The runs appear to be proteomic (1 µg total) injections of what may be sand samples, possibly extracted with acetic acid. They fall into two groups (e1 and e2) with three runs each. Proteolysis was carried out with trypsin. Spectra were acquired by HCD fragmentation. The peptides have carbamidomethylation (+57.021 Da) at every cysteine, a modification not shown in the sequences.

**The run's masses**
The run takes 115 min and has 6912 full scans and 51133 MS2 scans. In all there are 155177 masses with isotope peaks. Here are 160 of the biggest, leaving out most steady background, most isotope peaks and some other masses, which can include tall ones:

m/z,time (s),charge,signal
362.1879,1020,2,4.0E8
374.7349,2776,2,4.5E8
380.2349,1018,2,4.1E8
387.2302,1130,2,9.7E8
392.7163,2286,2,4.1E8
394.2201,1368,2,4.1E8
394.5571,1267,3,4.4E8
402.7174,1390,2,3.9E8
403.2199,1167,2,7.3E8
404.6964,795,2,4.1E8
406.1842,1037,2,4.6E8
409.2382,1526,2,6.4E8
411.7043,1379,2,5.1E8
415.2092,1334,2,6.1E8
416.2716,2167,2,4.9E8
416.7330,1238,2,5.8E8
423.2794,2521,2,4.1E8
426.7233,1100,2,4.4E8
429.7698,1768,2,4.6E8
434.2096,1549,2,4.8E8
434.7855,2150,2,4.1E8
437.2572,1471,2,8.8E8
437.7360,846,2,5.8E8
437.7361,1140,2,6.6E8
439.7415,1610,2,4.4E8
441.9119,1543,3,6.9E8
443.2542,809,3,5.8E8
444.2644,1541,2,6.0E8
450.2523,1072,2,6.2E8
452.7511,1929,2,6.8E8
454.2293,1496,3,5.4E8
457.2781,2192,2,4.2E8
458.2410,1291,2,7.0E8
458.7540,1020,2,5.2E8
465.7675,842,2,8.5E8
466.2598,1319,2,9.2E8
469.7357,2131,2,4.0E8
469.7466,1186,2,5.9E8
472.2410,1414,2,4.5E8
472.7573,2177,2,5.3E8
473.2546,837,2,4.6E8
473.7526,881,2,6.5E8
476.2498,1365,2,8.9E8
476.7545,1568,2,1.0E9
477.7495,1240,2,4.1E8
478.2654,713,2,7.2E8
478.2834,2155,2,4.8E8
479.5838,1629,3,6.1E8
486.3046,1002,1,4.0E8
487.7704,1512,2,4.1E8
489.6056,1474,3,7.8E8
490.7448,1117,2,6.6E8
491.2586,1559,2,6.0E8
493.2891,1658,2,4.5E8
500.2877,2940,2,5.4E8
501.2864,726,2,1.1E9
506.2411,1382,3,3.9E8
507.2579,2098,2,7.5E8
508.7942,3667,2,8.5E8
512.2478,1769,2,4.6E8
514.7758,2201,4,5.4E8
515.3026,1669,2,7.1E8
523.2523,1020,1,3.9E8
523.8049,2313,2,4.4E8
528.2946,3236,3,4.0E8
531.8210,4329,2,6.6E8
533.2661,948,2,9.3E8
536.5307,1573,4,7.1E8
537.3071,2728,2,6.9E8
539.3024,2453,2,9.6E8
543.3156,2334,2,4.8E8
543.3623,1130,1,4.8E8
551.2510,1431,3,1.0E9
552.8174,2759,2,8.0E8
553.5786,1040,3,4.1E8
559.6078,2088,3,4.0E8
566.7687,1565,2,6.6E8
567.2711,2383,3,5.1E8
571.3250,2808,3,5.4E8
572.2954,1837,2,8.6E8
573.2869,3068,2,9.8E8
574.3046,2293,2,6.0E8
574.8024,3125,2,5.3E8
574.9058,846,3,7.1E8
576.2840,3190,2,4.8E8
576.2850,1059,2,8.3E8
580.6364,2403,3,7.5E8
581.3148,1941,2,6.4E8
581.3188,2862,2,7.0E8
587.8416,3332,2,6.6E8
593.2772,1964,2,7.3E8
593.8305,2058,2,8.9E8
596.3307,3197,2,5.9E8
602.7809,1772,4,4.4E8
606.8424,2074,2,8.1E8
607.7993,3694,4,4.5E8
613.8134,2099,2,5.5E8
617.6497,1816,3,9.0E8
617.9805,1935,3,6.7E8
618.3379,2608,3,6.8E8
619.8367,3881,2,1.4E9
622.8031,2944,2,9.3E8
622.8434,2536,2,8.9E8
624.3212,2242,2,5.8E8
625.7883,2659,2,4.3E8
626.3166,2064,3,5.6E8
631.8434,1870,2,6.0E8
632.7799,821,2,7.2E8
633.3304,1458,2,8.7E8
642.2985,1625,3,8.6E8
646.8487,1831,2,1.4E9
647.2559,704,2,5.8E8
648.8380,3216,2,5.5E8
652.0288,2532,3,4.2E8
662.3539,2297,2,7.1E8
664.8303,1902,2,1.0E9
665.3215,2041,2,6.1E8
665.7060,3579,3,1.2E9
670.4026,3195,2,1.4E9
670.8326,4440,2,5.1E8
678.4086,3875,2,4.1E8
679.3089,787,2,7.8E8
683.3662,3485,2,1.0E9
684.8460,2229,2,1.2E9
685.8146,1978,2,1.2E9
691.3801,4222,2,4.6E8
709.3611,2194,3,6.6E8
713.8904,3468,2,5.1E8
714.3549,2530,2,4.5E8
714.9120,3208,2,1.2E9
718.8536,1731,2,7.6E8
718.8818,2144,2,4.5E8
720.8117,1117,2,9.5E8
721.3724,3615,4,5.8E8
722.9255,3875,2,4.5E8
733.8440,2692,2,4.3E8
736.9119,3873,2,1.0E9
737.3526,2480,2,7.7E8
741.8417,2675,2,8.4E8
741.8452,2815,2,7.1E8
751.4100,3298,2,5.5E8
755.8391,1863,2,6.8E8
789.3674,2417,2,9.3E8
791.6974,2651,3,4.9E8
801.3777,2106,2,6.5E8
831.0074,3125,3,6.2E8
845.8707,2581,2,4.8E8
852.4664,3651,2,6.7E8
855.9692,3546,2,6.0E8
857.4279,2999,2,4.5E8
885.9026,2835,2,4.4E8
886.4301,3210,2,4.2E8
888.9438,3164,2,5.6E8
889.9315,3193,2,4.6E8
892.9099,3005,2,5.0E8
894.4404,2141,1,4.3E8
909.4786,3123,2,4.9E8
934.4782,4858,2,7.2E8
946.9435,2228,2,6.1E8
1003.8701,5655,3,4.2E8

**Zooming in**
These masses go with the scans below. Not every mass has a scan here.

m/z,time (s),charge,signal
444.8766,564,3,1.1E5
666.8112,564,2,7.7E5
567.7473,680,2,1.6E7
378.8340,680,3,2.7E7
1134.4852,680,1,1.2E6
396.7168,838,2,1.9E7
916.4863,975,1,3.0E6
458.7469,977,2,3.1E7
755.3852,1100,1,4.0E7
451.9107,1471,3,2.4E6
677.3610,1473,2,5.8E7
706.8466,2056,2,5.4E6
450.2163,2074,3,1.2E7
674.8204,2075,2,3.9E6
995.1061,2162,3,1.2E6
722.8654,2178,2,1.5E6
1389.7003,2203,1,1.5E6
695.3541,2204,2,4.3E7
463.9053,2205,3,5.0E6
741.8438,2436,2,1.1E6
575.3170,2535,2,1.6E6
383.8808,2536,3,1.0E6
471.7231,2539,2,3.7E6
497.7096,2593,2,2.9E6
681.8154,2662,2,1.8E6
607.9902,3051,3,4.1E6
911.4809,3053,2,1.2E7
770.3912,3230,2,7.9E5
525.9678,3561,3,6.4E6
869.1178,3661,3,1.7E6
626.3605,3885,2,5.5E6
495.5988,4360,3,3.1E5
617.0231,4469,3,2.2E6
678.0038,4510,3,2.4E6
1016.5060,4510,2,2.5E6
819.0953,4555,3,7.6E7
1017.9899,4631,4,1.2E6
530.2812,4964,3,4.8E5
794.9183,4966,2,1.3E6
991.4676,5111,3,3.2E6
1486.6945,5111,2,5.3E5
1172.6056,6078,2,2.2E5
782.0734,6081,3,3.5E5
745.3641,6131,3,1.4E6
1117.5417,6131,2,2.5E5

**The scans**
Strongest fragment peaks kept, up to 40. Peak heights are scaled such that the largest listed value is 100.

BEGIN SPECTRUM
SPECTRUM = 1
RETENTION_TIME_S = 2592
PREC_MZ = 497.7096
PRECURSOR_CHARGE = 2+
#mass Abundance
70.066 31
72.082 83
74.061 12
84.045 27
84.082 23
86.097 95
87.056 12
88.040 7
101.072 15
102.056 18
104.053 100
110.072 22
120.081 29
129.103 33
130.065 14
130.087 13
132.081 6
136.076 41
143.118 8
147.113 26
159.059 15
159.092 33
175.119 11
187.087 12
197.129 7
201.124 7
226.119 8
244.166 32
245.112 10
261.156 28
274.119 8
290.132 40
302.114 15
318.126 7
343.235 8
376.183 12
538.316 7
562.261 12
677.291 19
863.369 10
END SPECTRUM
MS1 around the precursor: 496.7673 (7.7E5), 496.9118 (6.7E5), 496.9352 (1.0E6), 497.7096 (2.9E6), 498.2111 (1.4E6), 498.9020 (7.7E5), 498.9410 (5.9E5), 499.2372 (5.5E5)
Candidates, best first:
1. MWDWDNK (99%)
What each peak is:
84.082: Imm-K-NH3
87.056: Imm-N
88.040: Imm-D
104.053: Imm-M
129.103: y1-H2O
130.087: y1-NH3
147.113: y1
159.092: Imm-W
261.156: y2
290.132: a2
318.126: b2
376.183: y3
562.261: y4
677.291: y5
863.369: y6

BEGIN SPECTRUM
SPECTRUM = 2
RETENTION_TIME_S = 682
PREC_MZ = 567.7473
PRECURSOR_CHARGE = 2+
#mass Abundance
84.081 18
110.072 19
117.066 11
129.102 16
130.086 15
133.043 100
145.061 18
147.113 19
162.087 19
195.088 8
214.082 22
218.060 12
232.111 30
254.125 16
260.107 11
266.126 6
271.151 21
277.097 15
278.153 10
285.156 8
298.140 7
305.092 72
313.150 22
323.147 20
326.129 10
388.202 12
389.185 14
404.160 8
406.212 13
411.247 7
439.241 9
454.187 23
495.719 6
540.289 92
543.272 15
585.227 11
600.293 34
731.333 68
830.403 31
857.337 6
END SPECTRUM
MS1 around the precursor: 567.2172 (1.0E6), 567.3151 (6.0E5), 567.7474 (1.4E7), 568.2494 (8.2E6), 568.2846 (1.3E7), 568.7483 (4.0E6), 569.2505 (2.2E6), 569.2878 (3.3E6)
Candidates, best first:
1. SGCVMGHQMK (99%)
What each peak is:
84.081: Imm-K-NH3
110.072: Imm-H
117.066: a2
129.102: y1-H2O
130.086: y1-NH3
133.043: Imm-C(cam)
145.061: b2
147.113: y1
195.088: GH internal
218.060: GC internal
232.111: CV-CO internal
260.107: CV internal
266.126: HQ internal
277.097: a3
278.153: y2
305.092: b3
323.147: GHQ internal
326.129: MGH internal
388.202: y3-H2O
389.185: y3-NH3
404.160: b4
406.212: y3
454.187: MGHQ internal
495.719: y8^2
543.272: y4
600.293: y5
731.333: y6
830.403: y7
857.337: b8

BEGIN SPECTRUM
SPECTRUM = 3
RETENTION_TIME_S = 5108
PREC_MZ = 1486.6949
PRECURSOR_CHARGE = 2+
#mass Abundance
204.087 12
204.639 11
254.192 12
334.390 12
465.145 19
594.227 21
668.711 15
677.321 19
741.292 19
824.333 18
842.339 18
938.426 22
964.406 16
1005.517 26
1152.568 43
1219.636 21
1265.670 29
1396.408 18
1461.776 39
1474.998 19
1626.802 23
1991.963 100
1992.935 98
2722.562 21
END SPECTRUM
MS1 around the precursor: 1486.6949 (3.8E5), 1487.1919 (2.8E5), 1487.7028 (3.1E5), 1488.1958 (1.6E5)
Candidates, best first:
1. EQLNEFGYPGDTCPVIFGSALCALEGK (60%)
2. something unlisted (40%)
What each peak is:
677.321: y6
964.406: b8-NH3
1005.517: y10
1152.568: y11
1265.670: y12
1461.776: y14
1991.963: y19

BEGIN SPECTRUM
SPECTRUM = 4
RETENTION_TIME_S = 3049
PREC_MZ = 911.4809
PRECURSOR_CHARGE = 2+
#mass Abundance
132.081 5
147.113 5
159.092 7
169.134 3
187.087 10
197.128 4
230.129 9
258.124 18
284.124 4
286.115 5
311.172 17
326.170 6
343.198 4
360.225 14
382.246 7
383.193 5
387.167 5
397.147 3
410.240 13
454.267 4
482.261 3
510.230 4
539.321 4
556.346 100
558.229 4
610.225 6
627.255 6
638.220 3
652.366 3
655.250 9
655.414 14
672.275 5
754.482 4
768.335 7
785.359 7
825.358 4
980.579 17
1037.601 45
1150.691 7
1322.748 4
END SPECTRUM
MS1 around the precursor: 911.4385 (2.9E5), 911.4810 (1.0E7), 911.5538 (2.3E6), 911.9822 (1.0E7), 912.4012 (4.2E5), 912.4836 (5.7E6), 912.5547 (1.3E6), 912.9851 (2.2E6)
Candidates, best first:
1. AWENGNIGPEVVPVNVK (99%)
What each peak is:
147.113: y1
159.092: Imm-W
169.134: VP-CO internal
197.128: VP internal
230.129: a2
258.124: b2
284.124: GPE internal
286.115: NGN internal
311.172: PVN internal
326.170: PEV internal
343.198: y3-NH3
360.225: y3
383.193: GPEV internal
387.167: b3
410.240: VPVN internal
539.321: y5-NH3
556.346: y5
558.229: b5
655.250: b6-NH3
655.414: y6
672.275: b6
754.482: y7
768.335: b7-NH3
785.359: b7
825.358: b8-NH3
980.579: y9
1037.601: y10
1150.691: y11

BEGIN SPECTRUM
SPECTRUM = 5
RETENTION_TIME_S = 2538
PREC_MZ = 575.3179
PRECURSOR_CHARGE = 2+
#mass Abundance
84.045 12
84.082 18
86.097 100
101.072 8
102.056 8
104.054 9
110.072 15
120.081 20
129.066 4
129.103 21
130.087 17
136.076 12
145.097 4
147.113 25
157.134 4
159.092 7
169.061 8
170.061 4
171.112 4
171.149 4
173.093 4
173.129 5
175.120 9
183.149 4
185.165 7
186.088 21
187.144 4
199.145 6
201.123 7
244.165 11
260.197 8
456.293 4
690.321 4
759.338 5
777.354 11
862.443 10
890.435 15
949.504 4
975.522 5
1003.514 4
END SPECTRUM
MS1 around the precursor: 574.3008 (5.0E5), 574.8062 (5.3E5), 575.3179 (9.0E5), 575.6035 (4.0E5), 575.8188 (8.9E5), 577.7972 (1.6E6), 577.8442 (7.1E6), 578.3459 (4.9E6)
Candidates, best first:
1. DRDVFGSIIK (90%)
What each peak is:
84.082: Imm-K-NH3
86.097: Imm-L/I
120.081: Imm-F
129.103: y1-H2O
130.087: y1-NH3
147.113: y1
173.129: SI-CO internal
201.123: SI internal
260.197: y2
690.321: b6
759.338: b7-H2O
777.354: b7
862.443: a8
890.435: b8
975.522: a9
1003.514: b9

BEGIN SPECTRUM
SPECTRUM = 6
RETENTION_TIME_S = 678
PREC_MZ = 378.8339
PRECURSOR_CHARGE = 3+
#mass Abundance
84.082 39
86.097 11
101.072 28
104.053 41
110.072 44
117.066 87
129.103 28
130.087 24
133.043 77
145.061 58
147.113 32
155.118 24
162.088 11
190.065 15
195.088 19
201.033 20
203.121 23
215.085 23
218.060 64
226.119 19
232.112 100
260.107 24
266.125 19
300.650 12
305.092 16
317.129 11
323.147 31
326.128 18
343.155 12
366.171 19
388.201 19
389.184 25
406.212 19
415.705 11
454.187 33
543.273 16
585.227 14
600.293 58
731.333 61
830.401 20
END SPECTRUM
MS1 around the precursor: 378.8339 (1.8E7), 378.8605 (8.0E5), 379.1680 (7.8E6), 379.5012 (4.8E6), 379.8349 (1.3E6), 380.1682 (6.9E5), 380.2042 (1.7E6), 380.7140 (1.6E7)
The same neutral mass as scan 2, at another charge and at about the same time. Shared peaks include that scan's b2, b3, y1, y3, y4, y5, y6 and y7.
Candidates, best first:
1. SGCVMGHQMK (99%)
What each peak is:
84.082: Imm-K-NH3
101.072: Imm-Q
104.053: Imm-M
110.072: Imm-H
117.066: a2
129.103: y1-H2O
130.087: y1-NH3
133.043: Imm-C(cam)
145.061: b2
147.113: y1
190.065: GC-CO internal
195.088: GH internal
218.060: GC internal
232.112: CV-CO internal
260.107: CV internal
266.125: HQ internal
300.650: y5^2
305.092: b3
317.129: GCV internal
323.147: GHQ internal
326.128: MGH internal
366.171: y6^2
388.201: y3-H2O
389.184: y3-NH3
406.212: y3
415.705: y7^2
454.187: MGHQ internal
543.273: y4
600.293: y5
731.333: y6
830.401: y7

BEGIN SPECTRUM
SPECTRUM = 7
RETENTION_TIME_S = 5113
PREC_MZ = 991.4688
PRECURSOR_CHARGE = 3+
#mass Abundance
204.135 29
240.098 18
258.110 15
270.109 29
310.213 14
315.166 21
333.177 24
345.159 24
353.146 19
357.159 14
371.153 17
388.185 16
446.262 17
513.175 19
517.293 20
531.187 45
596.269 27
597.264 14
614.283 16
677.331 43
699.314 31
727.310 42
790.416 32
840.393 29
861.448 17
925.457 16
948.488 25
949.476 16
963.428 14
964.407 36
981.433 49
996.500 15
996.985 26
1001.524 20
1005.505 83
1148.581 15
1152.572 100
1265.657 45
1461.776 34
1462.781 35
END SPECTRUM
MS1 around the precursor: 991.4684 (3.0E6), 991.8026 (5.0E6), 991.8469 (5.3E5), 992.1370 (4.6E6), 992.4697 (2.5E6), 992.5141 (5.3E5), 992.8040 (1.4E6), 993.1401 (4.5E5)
Candidates, best first:
1. EQLNEFGYPGDTCPVIFGSALCALEGK (99%)
What each peak is:
204.135: y2
240.098: b2-H2O
258.110: b2
270.109: PGD internal
310.213: PVI internal
315.166: y3-H2O
333.177: y3
345.159: ALC internal
357.159: CPV internal
446.262: y4
517.293: y5
531.187: PGDTC internal
596.269: b5-H2O
614.283: b5
677.331: y6
790.416: y7
861.448: y8
948.488: y9
963.428: b8-H2O
964.407: b8-NH3
981.433: b8
1005.505: y10
1152.572: y11
1265.657: y12
1461.776: y14
1462.781: y14 13C

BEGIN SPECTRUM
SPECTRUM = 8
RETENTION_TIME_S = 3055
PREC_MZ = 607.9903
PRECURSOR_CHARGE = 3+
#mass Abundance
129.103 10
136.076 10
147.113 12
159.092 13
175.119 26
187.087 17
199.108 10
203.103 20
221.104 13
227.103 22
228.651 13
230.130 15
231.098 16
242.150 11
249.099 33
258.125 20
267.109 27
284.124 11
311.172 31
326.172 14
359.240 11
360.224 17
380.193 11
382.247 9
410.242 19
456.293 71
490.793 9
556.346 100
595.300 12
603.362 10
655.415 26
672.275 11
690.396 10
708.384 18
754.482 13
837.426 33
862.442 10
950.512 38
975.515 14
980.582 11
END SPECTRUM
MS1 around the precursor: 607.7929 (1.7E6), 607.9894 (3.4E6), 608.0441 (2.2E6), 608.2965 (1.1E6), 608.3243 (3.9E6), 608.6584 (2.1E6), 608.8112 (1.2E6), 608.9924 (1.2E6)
Same neutral mass as scan 4, at another charge and at about the same time. Recurring here: that scan's b2, b6, y1, y3, y5, y6, y7 and y9.
Candidates, best first:
1. AWENGNIGPEVVPVNVK (99%)
What each peak is:
129.103: y1-H2O
147.113: y1
159.092: Imm-W
230.130: a2
258.125: b2
284.124: GPE internal
311.172: PVN internal
326.172: PEV internal
360.224: y3
410.242: VPVN internal
490.793: y9^2
556.346: y5
655.415: y6
672.275: b6
754.482: y7
980.582: y9

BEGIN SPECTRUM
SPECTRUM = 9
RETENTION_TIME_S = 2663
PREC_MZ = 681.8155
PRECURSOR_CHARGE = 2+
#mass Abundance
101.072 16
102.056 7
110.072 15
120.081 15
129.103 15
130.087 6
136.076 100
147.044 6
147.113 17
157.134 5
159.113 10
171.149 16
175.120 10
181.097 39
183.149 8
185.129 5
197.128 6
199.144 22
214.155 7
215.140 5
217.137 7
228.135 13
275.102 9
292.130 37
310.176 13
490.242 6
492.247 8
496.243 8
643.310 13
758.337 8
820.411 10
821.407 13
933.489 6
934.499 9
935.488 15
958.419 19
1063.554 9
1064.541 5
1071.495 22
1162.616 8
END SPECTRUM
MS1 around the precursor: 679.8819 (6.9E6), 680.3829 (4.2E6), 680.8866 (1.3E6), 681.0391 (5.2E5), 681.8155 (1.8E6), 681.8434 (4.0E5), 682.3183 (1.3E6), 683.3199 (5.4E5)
Candidates, best first:
1. YQIAEDFGEYK (99%)
What each peak is:
101.072: Imm-Q
102.056: Imm-E
120.081: Imm-F
129.103: y1-H2O
130.087: y1-NH3
136.076: Imm-Y
147.113: y1
157.134: IA-CO internal
185.129: IA internal
275.102: b2-NH3
292.130: b2
310.176: y2
496.243: y4
643.310: y5
758.337: y6
958.419: y8
1071.495: y9

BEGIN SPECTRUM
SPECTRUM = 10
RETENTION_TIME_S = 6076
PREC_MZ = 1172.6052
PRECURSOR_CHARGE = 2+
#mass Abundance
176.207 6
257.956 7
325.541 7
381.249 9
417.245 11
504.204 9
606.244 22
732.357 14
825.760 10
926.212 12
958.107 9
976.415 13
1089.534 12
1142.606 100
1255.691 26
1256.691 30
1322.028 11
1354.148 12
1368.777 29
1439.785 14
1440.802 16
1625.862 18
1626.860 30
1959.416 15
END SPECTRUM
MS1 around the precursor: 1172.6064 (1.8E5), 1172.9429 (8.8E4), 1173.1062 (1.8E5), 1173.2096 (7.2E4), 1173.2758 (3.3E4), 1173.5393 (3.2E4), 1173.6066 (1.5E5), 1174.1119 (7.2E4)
Candidates, best first:
1. IDFDDLGEALLPLTVAEDELR (90%)
What each peak is:
417.245: y3
606.244: b5
732.357: y6
976.415: b9
1142.606: y10
1255.691: y11
1256.691: y11 13C
1368.777: y12
1439.785: y13
1625.862: y15
1626.860: y15 13C

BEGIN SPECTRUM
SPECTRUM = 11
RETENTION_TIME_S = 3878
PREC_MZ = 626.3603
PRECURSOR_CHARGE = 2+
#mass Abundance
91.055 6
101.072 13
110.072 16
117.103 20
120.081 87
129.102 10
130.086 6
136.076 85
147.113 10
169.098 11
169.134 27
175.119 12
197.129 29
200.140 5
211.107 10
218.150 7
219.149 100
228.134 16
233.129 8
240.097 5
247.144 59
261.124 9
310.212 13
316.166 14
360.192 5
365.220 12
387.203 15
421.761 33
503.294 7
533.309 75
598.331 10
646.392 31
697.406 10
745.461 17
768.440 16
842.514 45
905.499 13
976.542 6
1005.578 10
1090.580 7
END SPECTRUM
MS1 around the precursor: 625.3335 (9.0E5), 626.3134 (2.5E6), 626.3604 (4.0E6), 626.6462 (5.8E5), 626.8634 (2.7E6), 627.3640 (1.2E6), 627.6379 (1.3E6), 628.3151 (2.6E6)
Candidates, best first:
1. FVYPVLPAFAK (99%)
What each peak is:
120.081: Imm-F
129.102: y1-H2O
130.086: y1-NH3
136.076: Imm-Y
147.113: y1
169.098: PA internal
169.134: PV-CO internal
197.129: PV internal
200.140: y2-H2O
218.150: y2
219.149: a2
233.129: YP-CO internal
247.144: b2
261.124: YP internal
310.212: PVL internal
316.166: PAF internal
360.192: VYP internal
365.220: y3
387.203: PAFA internal
421.761: y8^2
503.294: y9^2
533.309: y5
646.392: y6
745.461: y7
842.514: y8
1005.578: y9

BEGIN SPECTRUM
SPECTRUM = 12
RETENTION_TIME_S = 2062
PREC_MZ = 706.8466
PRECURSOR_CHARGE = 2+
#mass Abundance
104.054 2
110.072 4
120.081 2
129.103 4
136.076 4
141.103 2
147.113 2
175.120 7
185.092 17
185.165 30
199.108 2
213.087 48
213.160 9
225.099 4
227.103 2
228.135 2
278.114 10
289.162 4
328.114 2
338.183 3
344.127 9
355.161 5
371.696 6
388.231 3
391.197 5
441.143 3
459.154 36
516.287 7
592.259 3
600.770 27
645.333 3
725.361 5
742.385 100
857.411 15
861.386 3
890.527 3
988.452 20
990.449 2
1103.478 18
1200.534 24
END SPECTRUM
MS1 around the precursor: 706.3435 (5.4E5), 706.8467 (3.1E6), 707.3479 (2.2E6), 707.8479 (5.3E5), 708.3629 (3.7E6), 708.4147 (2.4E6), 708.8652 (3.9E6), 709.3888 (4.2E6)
Candidates, best first:
1. IVPDMDPEQVNR (99%)
What each peak is:
104.054: Imm-M
175.120: y1
185.092: PD-CO internal
185.165: a2
199.108: PE-CO internal
213.087: PD internal
213.160: b2
227.103: PE internal
228.135: QV internal
289.162: y2
344.127: PDM internal
355.161: PEQ internal
371.696: y6^2
388.231: y3
459.154: PDMD internal
516.287: y4
592.259: y10-NH3^2
600.770: y10^2
645.333: y5
725.361: y6-NH3
742.385: y6
857.411: y7
988.452: y8
1103.478: y9
1200.534: y10

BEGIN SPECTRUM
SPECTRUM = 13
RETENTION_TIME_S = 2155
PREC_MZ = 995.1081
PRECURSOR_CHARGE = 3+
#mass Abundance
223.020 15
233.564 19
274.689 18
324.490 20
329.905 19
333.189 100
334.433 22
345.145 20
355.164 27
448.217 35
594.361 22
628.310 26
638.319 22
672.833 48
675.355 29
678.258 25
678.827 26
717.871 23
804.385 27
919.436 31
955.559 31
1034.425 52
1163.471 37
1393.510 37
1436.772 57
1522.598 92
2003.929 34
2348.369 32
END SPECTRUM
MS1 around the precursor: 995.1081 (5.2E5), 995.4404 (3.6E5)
Candidates, best first:
1. APQEPRPELENTVEDDEDDEQVDGTR (90%)
What each peak is:
333.189: y3
355.164: PQE internal
448.217: y4
672.833: b12-H2O^2
675.355: y6
804.385: y7
1034.425: y9
1163.471: y10
1393.510: y12
1522.598: y13

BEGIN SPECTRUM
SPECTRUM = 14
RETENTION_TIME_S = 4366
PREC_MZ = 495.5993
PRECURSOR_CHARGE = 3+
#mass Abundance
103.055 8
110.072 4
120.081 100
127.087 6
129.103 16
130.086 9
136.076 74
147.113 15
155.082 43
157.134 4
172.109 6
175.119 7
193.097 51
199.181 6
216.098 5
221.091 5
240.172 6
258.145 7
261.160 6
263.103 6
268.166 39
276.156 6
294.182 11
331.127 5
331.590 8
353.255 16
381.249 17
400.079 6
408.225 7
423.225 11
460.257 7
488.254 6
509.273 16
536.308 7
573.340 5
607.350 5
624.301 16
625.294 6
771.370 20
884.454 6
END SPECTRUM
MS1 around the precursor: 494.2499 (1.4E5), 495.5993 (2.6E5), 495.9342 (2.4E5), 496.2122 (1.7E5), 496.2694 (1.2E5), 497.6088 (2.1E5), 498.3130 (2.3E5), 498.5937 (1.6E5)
Candidates, best first:
1. GYPGLIIFDTNFK (99%)
What each peak is:
120.081: Imm-F
127.087: PG-CO internal
129.103: y1-H2O
130.086: y1-NH3
136.076: Imm-Y
147.113: y1
155.082: PG internal
193.097: a2
216.098: TN internal
221.091: b2
261.160: IF internal
263.103: FD internal
268.166: PGL internal
294.182: y2
331.127: DTN internal
381.249: PGLI internal
408.225: y3
460.257: a5
488.254: b5
509.273: y4
624.301: y5
771.370: y6
884.454: y7

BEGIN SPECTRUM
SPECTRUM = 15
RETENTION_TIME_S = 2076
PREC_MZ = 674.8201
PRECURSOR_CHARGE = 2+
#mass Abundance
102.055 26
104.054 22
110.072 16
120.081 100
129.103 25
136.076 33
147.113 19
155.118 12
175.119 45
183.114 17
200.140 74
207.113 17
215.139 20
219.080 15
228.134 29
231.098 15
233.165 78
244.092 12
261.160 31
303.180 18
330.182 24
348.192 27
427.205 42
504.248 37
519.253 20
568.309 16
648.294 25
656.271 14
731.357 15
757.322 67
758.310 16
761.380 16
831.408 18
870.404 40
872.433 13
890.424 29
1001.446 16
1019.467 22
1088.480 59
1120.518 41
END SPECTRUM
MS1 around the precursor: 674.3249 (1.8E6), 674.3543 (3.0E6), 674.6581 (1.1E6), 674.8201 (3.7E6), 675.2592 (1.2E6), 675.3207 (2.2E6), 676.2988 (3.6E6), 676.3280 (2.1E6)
Candidates, best first:
1. LFSMITNDHDR (99%)
What each peak is:
104.054: Imm-M
110.072: Imm-H
120.081: Imm-F
175.119: y1
215.139: IT internal
219.080: SM internal
233.165: a2
261.160: b2
330.182: b3-H2O
348.192: b3
427.205: y3
656.271: y5
757.322: y6
870.404: y7
1001.446: y8
1088.480: y9

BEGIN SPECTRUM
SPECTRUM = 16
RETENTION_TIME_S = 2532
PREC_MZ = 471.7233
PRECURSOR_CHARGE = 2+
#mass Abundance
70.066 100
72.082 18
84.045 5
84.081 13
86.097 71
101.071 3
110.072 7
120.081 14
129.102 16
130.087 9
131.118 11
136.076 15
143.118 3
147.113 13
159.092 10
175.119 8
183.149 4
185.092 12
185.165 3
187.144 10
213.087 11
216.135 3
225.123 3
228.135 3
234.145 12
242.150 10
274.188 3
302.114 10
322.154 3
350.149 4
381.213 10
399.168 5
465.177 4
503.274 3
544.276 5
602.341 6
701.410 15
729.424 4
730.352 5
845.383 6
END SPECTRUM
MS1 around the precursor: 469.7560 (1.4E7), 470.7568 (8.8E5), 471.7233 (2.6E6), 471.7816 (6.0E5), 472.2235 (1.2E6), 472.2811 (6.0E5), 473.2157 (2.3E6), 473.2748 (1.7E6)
Candidates, best first:
1. PDWYFSK (99%)
What each peak is:
70.066: Imm-P
84.081: Imm-K-NH3
120.081: Imm-F
129.102: y1-H2O
130.087: y1-NH3
136.076: Imm-Y
147.113: y1
159.092: Imm-W
185.092: a2
213.087: b2
216.135: y2-H2O
234.145: y2
302.114: DW internal
322.154: WY-CO internal
350.149: WY internal
381.213: y3
399.168: b3
465.177: DWY internal
544.276: y4
730.352: y5
845.383: y6

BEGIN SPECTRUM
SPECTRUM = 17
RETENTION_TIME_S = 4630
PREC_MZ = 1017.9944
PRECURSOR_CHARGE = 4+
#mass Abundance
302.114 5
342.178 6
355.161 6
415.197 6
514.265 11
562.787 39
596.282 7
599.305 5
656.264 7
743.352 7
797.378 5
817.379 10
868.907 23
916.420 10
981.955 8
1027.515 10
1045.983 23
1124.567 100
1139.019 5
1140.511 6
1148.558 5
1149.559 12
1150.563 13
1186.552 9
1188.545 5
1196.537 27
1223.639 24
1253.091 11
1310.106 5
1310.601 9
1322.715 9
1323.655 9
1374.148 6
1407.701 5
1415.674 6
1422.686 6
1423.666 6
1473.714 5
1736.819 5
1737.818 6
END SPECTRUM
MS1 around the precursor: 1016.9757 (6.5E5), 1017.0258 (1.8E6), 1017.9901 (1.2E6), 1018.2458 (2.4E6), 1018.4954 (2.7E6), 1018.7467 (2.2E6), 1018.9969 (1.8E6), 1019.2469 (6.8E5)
Candidates, best first:
1. (ac)-ATFPHFGTDAVHVGQEPEQWDINQVVPPISMSTTYK (90%)
What each peak is:
302.114: WD internal
342.178: NQV internal
355.161: QEP internal
415.197: WDI internal
514.265: y9^2
562.787: y10^2
596.282: b5
599.305: y5
656.264: PEQWD internal
743.352: b6
817.379: y7
868.907: b16^2
916.420: b24^3
981.955: b18^2
1027.515: y9
1045.983: b19^2
1124.567: y10
1139.019: b20^2
1186.552: b11
1196.537: b21^2
1223.639: y11
1253.091: b22^2
1310.106: b23^2
1310.601: b23^2 13C
1322.715: y12
1422.686: b13
1423.666: b25^2
1736.819: b16
1737.818: b16 13C

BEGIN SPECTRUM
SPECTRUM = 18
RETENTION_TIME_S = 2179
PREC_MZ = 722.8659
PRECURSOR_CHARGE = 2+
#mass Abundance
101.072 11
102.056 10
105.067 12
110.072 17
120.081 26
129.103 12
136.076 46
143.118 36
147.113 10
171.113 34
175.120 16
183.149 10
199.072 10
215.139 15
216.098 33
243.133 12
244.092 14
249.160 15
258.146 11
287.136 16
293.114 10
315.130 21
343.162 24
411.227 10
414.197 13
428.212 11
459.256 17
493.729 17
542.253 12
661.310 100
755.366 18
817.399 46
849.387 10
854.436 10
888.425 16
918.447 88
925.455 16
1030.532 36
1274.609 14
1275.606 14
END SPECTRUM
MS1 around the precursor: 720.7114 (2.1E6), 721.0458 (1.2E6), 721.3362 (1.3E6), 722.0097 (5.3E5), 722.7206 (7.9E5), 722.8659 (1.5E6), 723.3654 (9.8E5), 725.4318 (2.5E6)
Candidates, best first:
1. AVGDAITGVPMSNGR (99%)
What each peak is:
143.118: a2
171.113: b2
175.120: y1
215.139: IT internal
244.092: GDA internal
258.146: TGV internal
343.162: b4
414.197: b5
661.310: y6
817.399: y8
918.447: y9
1274.609: y13
1275.606: y13 13C

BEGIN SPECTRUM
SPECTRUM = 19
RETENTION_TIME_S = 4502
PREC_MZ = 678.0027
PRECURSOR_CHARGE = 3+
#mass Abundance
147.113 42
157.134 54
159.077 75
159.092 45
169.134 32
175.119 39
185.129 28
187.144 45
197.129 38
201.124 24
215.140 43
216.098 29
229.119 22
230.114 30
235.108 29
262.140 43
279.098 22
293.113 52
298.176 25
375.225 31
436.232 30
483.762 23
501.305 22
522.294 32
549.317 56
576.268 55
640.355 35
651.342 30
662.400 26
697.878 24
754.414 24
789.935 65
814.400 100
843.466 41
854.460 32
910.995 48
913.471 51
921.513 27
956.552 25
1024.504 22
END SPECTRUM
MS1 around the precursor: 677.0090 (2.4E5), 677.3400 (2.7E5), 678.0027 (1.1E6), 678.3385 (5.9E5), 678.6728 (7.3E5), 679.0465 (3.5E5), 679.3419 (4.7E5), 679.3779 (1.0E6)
Candidates, best first:
1. SAAPVTYDVSQVYEFLDK (99%)
What each peak is:
147.113: y1
159.077: b2
230.114: b3
262.140: y2
298.176: PVT internal
375.225: y3
522.294: y4
576.268: PVTYD internal
651.342: y5
814.400: y6
913.471: y7
1024.504: y8-NH3

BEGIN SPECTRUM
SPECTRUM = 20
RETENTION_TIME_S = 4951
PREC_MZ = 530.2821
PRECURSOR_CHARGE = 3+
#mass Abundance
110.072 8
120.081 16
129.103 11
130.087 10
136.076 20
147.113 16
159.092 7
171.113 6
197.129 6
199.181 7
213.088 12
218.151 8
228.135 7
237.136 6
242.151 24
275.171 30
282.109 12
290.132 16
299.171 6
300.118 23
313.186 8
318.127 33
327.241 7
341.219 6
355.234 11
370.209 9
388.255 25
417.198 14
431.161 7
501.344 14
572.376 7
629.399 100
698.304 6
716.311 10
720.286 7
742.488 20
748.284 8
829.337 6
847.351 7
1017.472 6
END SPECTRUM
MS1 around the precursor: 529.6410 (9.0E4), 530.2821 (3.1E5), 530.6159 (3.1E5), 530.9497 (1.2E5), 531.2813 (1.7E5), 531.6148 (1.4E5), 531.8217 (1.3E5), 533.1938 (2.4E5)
Candidates, best first:
1. MWVPDSMIGALIGAK (99%)
What each peak is:
129.103: y1-H2O
130.087: y1-NH3
147.113: y1
159.092: Imm-W
171.113: IG internal
197.129: VP internal
213.088: PD internal
218.151: y2
242.151: IGA internal
275.171: y3
290.132: a2
300.118: b2-H2O
318.127: b2
355.234: IGAL internal
388.255: y4
417.198: b3
431.161: PDSM internal
501.344: y5
572.376: y6
629.399: y7
698.304: b6-H2O
716.311: b6
742.488: y8
829.337: b7-H2O
847.351: b7
1017.472: b9

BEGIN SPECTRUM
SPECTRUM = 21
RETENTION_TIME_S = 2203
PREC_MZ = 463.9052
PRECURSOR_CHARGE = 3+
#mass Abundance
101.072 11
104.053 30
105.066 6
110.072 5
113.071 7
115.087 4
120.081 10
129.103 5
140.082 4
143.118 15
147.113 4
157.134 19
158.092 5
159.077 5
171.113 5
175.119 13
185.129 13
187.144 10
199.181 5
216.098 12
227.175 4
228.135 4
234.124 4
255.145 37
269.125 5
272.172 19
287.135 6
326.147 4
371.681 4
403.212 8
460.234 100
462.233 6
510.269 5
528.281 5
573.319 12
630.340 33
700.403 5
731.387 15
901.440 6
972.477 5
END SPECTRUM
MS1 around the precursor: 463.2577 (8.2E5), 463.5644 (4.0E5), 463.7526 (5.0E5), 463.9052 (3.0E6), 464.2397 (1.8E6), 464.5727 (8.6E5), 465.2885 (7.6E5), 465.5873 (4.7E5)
Candidates, best first:
1. LASQAGMTGIGMPR (99%)
What each peak is:
101.072: Imm-Q
104.053: Imm-M
143.118: GI-CO internal
157.134: a2
158.092: y1-NH3
159.077: AS internal
171.113: GI internal
175.119: y1
185.129: b2
216.098: SQ internal
228.135: GIG internal
255.145: y2-NH3
269.125: ASQ-H2O internal
272.172: y2
287.135: ASQ internal
403.212: y3
460.234: y4
510.269: b6-H2O
528.281: b6
573.319: y5
630.340: y6
731.387: y7
901.440: y9-H2O
972.477: y10-H2O

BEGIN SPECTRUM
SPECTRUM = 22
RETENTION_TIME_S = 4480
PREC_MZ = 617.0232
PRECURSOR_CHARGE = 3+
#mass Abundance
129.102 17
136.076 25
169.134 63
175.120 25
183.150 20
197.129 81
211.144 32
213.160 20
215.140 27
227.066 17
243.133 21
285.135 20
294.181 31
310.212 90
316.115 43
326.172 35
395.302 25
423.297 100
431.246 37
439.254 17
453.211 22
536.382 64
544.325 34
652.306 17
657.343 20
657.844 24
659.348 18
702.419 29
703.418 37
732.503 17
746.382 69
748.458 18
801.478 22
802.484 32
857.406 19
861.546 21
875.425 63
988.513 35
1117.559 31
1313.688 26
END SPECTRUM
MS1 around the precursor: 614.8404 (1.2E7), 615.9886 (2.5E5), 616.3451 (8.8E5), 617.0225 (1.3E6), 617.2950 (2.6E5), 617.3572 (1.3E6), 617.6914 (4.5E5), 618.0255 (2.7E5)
Candidates, best first:
1. LPVLLPVELESDIHFK (98%)
What each peak is:
129.102: y1-H2O
169.134: PV-CO internal
183.150: a2
197.129: PV internal
211.144: b2
213.160: VL internal
215.140: EL-CO internal
243.133: EL internal
285.135: HF internal
294.181: y2
310.212: b3
326.172: PVE internal
395.302: a4
423.297: b4
431.246: y3
439.254: LPVE internal
453.211: SDIH internal
536.382: b5
544.325: y4
657.343: y11^2
657.844: y11^2 13C
659.348: y5
732.503: b7
746.382: y6
861.546: b8
875.425: y7
988.513: y8
1117.559: y9
1313.688: y11

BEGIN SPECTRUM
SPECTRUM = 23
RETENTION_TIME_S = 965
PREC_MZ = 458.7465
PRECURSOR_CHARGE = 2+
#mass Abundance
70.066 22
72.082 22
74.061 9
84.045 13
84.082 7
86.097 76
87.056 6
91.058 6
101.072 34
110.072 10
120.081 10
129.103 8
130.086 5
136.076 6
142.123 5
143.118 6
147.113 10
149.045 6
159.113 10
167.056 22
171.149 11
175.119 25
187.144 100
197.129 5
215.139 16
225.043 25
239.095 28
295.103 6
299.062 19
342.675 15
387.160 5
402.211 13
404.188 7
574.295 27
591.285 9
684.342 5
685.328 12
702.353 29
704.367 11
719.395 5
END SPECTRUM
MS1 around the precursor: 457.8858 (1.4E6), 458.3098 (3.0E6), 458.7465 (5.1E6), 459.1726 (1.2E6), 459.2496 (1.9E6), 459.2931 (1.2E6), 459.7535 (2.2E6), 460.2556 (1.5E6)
Candidates, best first:
1. TLQGLNDR (99%)
What each peak is:
74.061: a1
84.045: Imm-Q-NH3
86.097: Imm-L/I
87.056: Imm-N
101.072: Imm-Q
175.119: y1
187.144: a2
197.129: b2-H2O
215.139: b2
342.675: y6-H2O^2
387.160: y3-NH3
404.188: y3
574.295: y5
684.342: y6-H2O
685.328: y6-NH3
702.353: y6

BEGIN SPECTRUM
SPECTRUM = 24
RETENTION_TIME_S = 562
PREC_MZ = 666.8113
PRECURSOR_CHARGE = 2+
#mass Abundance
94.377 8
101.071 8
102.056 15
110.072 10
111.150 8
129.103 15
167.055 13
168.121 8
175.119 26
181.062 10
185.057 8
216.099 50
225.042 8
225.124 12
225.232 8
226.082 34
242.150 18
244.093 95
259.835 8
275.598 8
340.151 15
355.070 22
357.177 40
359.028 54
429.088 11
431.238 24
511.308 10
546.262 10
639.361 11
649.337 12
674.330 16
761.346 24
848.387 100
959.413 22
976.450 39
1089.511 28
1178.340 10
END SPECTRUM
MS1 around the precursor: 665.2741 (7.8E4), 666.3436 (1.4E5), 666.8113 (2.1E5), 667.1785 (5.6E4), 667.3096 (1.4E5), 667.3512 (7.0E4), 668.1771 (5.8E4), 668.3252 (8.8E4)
Candidates, best first:
1. NELQSSQDQQR (99%)
What each peak is:
101.071: Imm-Q
102.056: Imm-E
175.119: y1
216.099: a2
226.082: b2-H2O
242.150: LQ internal
244.093: b2
340.151: b3-NH3
357.177: b3
431.238: y3
546.262: y4
674.330: y5
761.346: y6
848.387: y7
959.413: y8-NH3
976.450: y8
1089.511: y9

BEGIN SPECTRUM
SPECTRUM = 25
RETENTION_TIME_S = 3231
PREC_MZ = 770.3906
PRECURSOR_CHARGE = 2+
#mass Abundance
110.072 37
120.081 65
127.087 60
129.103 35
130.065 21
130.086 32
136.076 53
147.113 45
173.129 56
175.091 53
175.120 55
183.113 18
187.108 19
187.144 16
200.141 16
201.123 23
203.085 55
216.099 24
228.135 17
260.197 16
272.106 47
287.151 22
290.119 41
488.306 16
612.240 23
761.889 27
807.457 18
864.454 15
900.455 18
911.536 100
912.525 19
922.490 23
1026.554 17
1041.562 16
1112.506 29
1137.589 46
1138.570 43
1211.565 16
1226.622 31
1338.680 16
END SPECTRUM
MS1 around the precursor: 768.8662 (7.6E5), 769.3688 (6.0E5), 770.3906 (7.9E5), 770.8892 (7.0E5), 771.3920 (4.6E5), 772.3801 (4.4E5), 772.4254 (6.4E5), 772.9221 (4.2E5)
Candidates, best first:
1. AMSLSQDATFVELK (99%)
What each peak is:
120.081: Imm-F
129.103: y1-H2O
130.086: y1-NH3
147.113: y1
175.091: a2
203.085: b2
260.197: y2
272.106: b3-H2O
290.119: b3
488.306: y4
761.889: p-NH3^2
807.457: y7
922.490: y8
1137.589: y10

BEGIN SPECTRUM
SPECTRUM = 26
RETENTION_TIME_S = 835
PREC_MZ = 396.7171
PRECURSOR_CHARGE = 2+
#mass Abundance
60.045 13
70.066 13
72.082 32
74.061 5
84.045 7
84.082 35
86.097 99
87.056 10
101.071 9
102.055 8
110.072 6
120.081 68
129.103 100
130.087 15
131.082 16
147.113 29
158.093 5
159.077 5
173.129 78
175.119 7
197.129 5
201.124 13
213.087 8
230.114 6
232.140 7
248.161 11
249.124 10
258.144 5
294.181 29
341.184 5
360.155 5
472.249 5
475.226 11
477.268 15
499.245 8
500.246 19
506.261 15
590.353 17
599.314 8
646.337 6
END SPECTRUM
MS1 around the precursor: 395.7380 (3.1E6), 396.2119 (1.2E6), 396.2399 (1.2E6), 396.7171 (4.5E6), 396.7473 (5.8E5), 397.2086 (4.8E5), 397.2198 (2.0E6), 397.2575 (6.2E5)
Candidates, best first:
1. SAKPDFK (95%)
What each peak is:
60.045: a1
70.066: Imm-P
84.082: Imm-K-NH3
120.081: Imm-F
129.103: y1-H2O
130.087: y1-NH3
131.082: a2
147.113: y1
159.077: b2
294.181: y2
341.184: KPD internal
360.155: PDF internal
506.261: y4

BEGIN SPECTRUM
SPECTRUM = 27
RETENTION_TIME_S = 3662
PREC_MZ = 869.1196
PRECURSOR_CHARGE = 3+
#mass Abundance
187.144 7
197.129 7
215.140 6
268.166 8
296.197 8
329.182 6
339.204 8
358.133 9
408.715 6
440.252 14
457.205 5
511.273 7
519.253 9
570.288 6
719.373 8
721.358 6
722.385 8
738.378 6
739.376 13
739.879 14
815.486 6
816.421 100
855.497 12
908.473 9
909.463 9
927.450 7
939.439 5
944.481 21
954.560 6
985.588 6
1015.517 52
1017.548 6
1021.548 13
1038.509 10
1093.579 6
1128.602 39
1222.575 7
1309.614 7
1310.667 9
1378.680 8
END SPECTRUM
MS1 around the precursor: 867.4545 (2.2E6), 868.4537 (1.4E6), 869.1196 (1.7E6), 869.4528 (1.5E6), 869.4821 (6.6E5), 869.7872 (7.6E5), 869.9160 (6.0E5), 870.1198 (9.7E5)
Candidates, best first:
1. APVATPANWIAGDNVIAQPSLSQER (99%)
What each peak is:
197.129: PV internal
268.166: b3
329.182: LSQ internal
339.204: b4
408.715: y7^2
440.252: b5
519.253: y4
719.373: y6
722.385: b8
816.421: y7
908.473: b9
927.450: y8-NH3
944.481: y8
1015.517: y9
1021.548: b10
1128.602: y10
1378.680: b14

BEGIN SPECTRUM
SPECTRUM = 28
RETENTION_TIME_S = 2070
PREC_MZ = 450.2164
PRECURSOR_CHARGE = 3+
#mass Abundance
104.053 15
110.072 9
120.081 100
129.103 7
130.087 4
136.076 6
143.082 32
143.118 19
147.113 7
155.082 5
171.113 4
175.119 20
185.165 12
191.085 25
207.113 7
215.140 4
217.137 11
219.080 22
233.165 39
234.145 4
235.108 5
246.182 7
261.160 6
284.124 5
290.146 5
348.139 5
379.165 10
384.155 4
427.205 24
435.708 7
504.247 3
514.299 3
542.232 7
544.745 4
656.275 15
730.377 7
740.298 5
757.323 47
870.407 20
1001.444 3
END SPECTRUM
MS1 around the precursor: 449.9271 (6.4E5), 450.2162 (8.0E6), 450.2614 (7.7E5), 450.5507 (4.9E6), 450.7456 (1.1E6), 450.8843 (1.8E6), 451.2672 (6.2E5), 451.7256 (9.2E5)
Same neutral mass as scan 15, at another charge and at about the same time. The peaks in common include scan 15's b2, y1, y3, y5, y6, y7 and y8.
Candidates, best first:
1. LFSMITNDHDR (99%)
What each peak is:
104.053: Imm-M
110.072: Imm-H
120.081: Imm-F
175.119: y1
191.085: SM-CO internal
207.113: FS-CO internal
215.140: IT internal
219.080: SM internal
233.165: a2
235.108: FS internal
261.160: b2
290.146: y2
379.165: y6^2
427.205: y3
435.708: y7^2
542.232: y4
544.745: y9^2
656.275: y5
740.298: y6-NH3
757.323: y6
870.407: y7
1001.444: y8

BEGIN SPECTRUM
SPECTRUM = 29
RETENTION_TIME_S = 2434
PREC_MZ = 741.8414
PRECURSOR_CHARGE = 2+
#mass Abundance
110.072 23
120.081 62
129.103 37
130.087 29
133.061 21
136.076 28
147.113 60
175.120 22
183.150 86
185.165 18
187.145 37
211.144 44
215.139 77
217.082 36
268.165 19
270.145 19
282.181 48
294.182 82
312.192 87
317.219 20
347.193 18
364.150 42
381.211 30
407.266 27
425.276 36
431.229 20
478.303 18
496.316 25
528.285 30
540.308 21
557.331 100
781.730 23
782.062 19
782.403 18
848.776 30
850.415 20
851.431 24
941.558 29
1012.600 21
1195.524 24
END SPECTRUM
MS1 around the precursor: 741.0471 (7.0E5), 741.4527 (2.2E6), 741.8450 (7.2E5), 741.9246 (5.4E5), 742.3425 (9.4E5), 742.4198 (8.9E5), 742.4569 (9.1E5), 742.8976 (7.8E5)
Candidates, best first:
1. SSLGCQMCELAVK (90%)
What each peak is:
129.103: y1-H2O
130.087: y1-NH3
147.113: y1
270.145: b3-H2O
317.219: y3
850.415: y7
1195.524: y10

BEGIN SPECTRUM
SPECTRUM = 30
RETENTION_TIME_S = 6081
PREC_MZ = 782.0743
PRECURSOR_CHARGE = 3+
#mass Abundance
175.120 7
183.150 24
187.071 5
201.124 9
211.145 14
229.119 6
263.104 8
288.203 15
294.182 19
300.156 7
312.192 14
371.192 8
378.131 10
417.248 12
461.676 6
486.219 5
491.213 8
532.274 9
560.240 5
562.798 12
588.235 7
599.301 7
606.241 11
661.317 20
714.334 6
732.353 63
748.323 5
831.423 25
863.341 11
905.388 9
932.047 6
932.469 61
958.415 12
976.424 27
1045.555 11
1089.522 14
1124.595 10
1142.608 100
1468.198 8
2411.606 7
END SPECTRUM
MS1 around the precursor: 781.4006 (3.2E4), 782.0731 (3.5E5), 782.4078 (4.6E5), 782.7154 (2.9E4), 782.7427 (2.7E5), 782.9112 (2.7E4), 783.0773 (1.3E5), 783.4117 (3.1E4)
Same neutral mass as scan 10, at another charge and at about the same time. Recurring here: scan 10's b5, b9, y3, y6 and y10.
Candidates, best first:
1. IDFDDLGEALLPLTVAEDELR (99%)
What each peak is:
175.120: y1
183.150: LP-CO internal
187.071: GE internal
201.124: a2
211.145: LP internal
229.119: b2
263.104: DF internal
288.203: y2
294.182: PLT-H2O internal
300.156: LGE internal
312.192: PLT internal
371.192: LGEA internal
378.131: DFD internal
417.248: y3
491.213: b4
532.274: y4
562.798: y10-H2O^2
588.235: b5-H2O
606.241: b5
661.317: y5
732.353: y6
831.423: y7
905.388: b8
932.469: y8
958.415: b9-H2O
976.424: b9
1045.555: y9
1089.522: b10
1124.595: y10-H2O
1142.608: y10

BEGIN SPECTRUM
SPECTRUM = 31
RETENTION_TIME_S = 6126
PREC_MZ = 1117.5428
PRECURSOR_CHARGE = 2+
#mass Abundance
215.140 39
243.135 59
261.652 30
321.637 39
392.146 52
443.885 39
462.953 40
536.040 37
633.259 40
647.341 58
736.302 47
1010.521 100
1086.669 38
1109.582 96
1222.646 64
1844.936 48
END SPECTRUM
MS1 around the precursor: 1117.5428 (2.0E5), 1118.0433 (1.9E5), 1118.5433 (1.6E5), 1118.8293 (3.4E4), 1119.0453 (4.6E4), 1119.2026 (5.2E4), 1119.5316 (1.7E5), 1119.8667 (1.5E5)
Candidates, best first:
1. LEFDEFCALVYTVANTVDK (90%)
What each peak is:
215.140: a2
243.135: b2
392.146: EFD internal
647.341: y6
1010.521: y9
1109.582: y10

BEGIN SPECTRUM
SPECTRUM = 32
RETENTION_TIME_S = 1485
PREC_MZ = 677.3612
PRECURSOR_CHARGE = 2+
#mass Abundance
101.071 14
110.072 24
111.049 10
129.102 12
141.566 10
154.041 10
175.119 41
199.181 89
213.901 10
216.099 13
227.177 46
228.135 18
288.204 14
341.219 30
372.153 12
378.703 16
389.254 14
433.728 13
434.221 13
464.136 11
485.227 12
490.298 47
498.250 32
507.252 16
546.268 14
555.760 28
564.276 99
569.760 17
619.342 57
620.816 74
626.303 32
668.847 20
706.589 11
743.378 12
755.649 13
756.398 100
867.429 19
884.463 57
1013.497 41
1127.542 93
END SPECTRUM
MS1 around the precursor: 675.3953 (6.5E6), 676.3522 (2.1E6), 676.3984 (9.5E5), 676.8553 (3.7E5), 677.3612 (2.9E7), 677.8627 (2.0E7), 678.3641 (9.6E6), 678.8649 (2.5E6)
Candidates, best first:
1. ILNEQHETTIR (99%)
What each peak is:
101.071: Imm-Q
110.072: Imm-H
175.119: y1
199.181: a2
227.177: b2
228.135: LN internal
288.204: y2
341.219: b3
372.153: NEQ internal
378.703: y6^2
389.254: y3
433.728: y7-H2O^2
434.221: y7-NH3^2
490.298: y4
498.250: y8-H2O^2
507.252: y8^2
555.760: y9-NH3^2
564.276: y9^2
619.342: y5
620.816: y10^2
668.847: p-NH3^2
756.398: y6
867.429: y7-NH3
884.463: y7
1013.497: y8
1127.542: y9

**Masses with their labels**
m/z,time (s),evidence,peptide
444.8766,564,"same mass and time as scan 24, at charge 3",NELQSSQDQQR
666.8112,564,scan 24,NELQSSQDQQR
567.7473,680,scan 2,SGCVMGHQMK
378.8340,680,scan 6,SGCVMGHQMK
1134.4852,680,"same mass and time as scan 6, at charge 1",SGCVMGHQMK
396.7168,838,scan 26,SAKPDFK
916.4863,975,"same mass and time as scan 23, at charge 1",TLQGLNDR
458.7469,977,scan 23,TLQGLNDR
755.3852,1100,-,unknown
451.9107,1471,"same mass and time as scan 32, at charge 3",ILNEQHETTIR
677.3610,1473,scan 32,ILNEQHETTIR
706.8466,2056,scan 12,IVPDMDPEQVNR
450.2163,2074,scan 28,LFSMITNDHDR
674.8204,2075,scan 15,LFSMITNDHDR
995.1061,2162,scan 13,APQEPRPELENTVEDDEDDEQVDGTR
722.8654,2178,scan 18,AVGDAITGVPMSNGR
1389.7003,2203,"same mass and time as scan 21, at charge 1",LASQAGMTGIGMPR
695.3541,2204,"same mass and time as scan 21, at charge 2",LASQAGMTGIGMPR
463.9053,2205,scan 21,LASQAGMTGIGMPR
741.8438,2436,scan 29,SSLGCQMCELAVK
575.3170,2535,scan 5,DRDVFGSIIK
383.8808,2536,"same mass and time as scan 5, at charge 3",DRDVFGSIIK
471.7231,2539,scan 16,PDWYFSK
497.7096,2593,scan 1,MWDWDNK
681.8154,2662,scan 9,YQIAEDFGEYK
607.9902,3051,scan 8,AWENGNIGPEVVPVNVK
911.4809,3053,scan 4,AWENGNIGPEVVPVNVK
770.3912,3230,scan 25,AMSLSQDATFVELK
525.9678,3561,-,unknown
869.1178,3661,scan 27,APVATPANWIAGDNVIAQPSLSQER
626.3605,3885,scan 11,FVYPVLPAFAK
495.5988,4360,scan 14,GYPGLIIFDTNFK
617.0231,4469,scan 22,LPVLLPVELESDIHFK
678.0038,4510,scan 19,SAAPVTYDVSQVYEFLDK
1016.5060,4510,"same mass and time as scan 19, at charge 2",SAAPVTYDVSQVYEFLDK
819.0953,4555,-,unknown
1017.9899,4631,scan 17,(ac)-ATFPHFGTDAVHVGQEPEQWDINQVVPPISMSTTYK
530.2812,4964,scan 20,MWVPDSMIGALIGAK
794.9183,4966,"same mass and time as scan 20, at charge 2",MWVPDSMIGALIGAK
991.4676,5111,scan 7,EQLNEFGYPGDTCPVIFGSALCALEGK
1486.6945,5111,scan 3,EQLNEFGYPGDTCPVIFGSALCALEGK (uncertain)
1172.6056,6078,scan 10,IDFDDLGEALLPLTVAEDELR
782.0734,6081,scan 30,IDFDDLGEALLPLTVAEDELR
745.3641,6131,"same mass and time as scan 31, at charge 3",LEFDEFCALVYTVANTVDK
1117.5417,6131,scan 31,LEFDEFCALVYTVANTVDK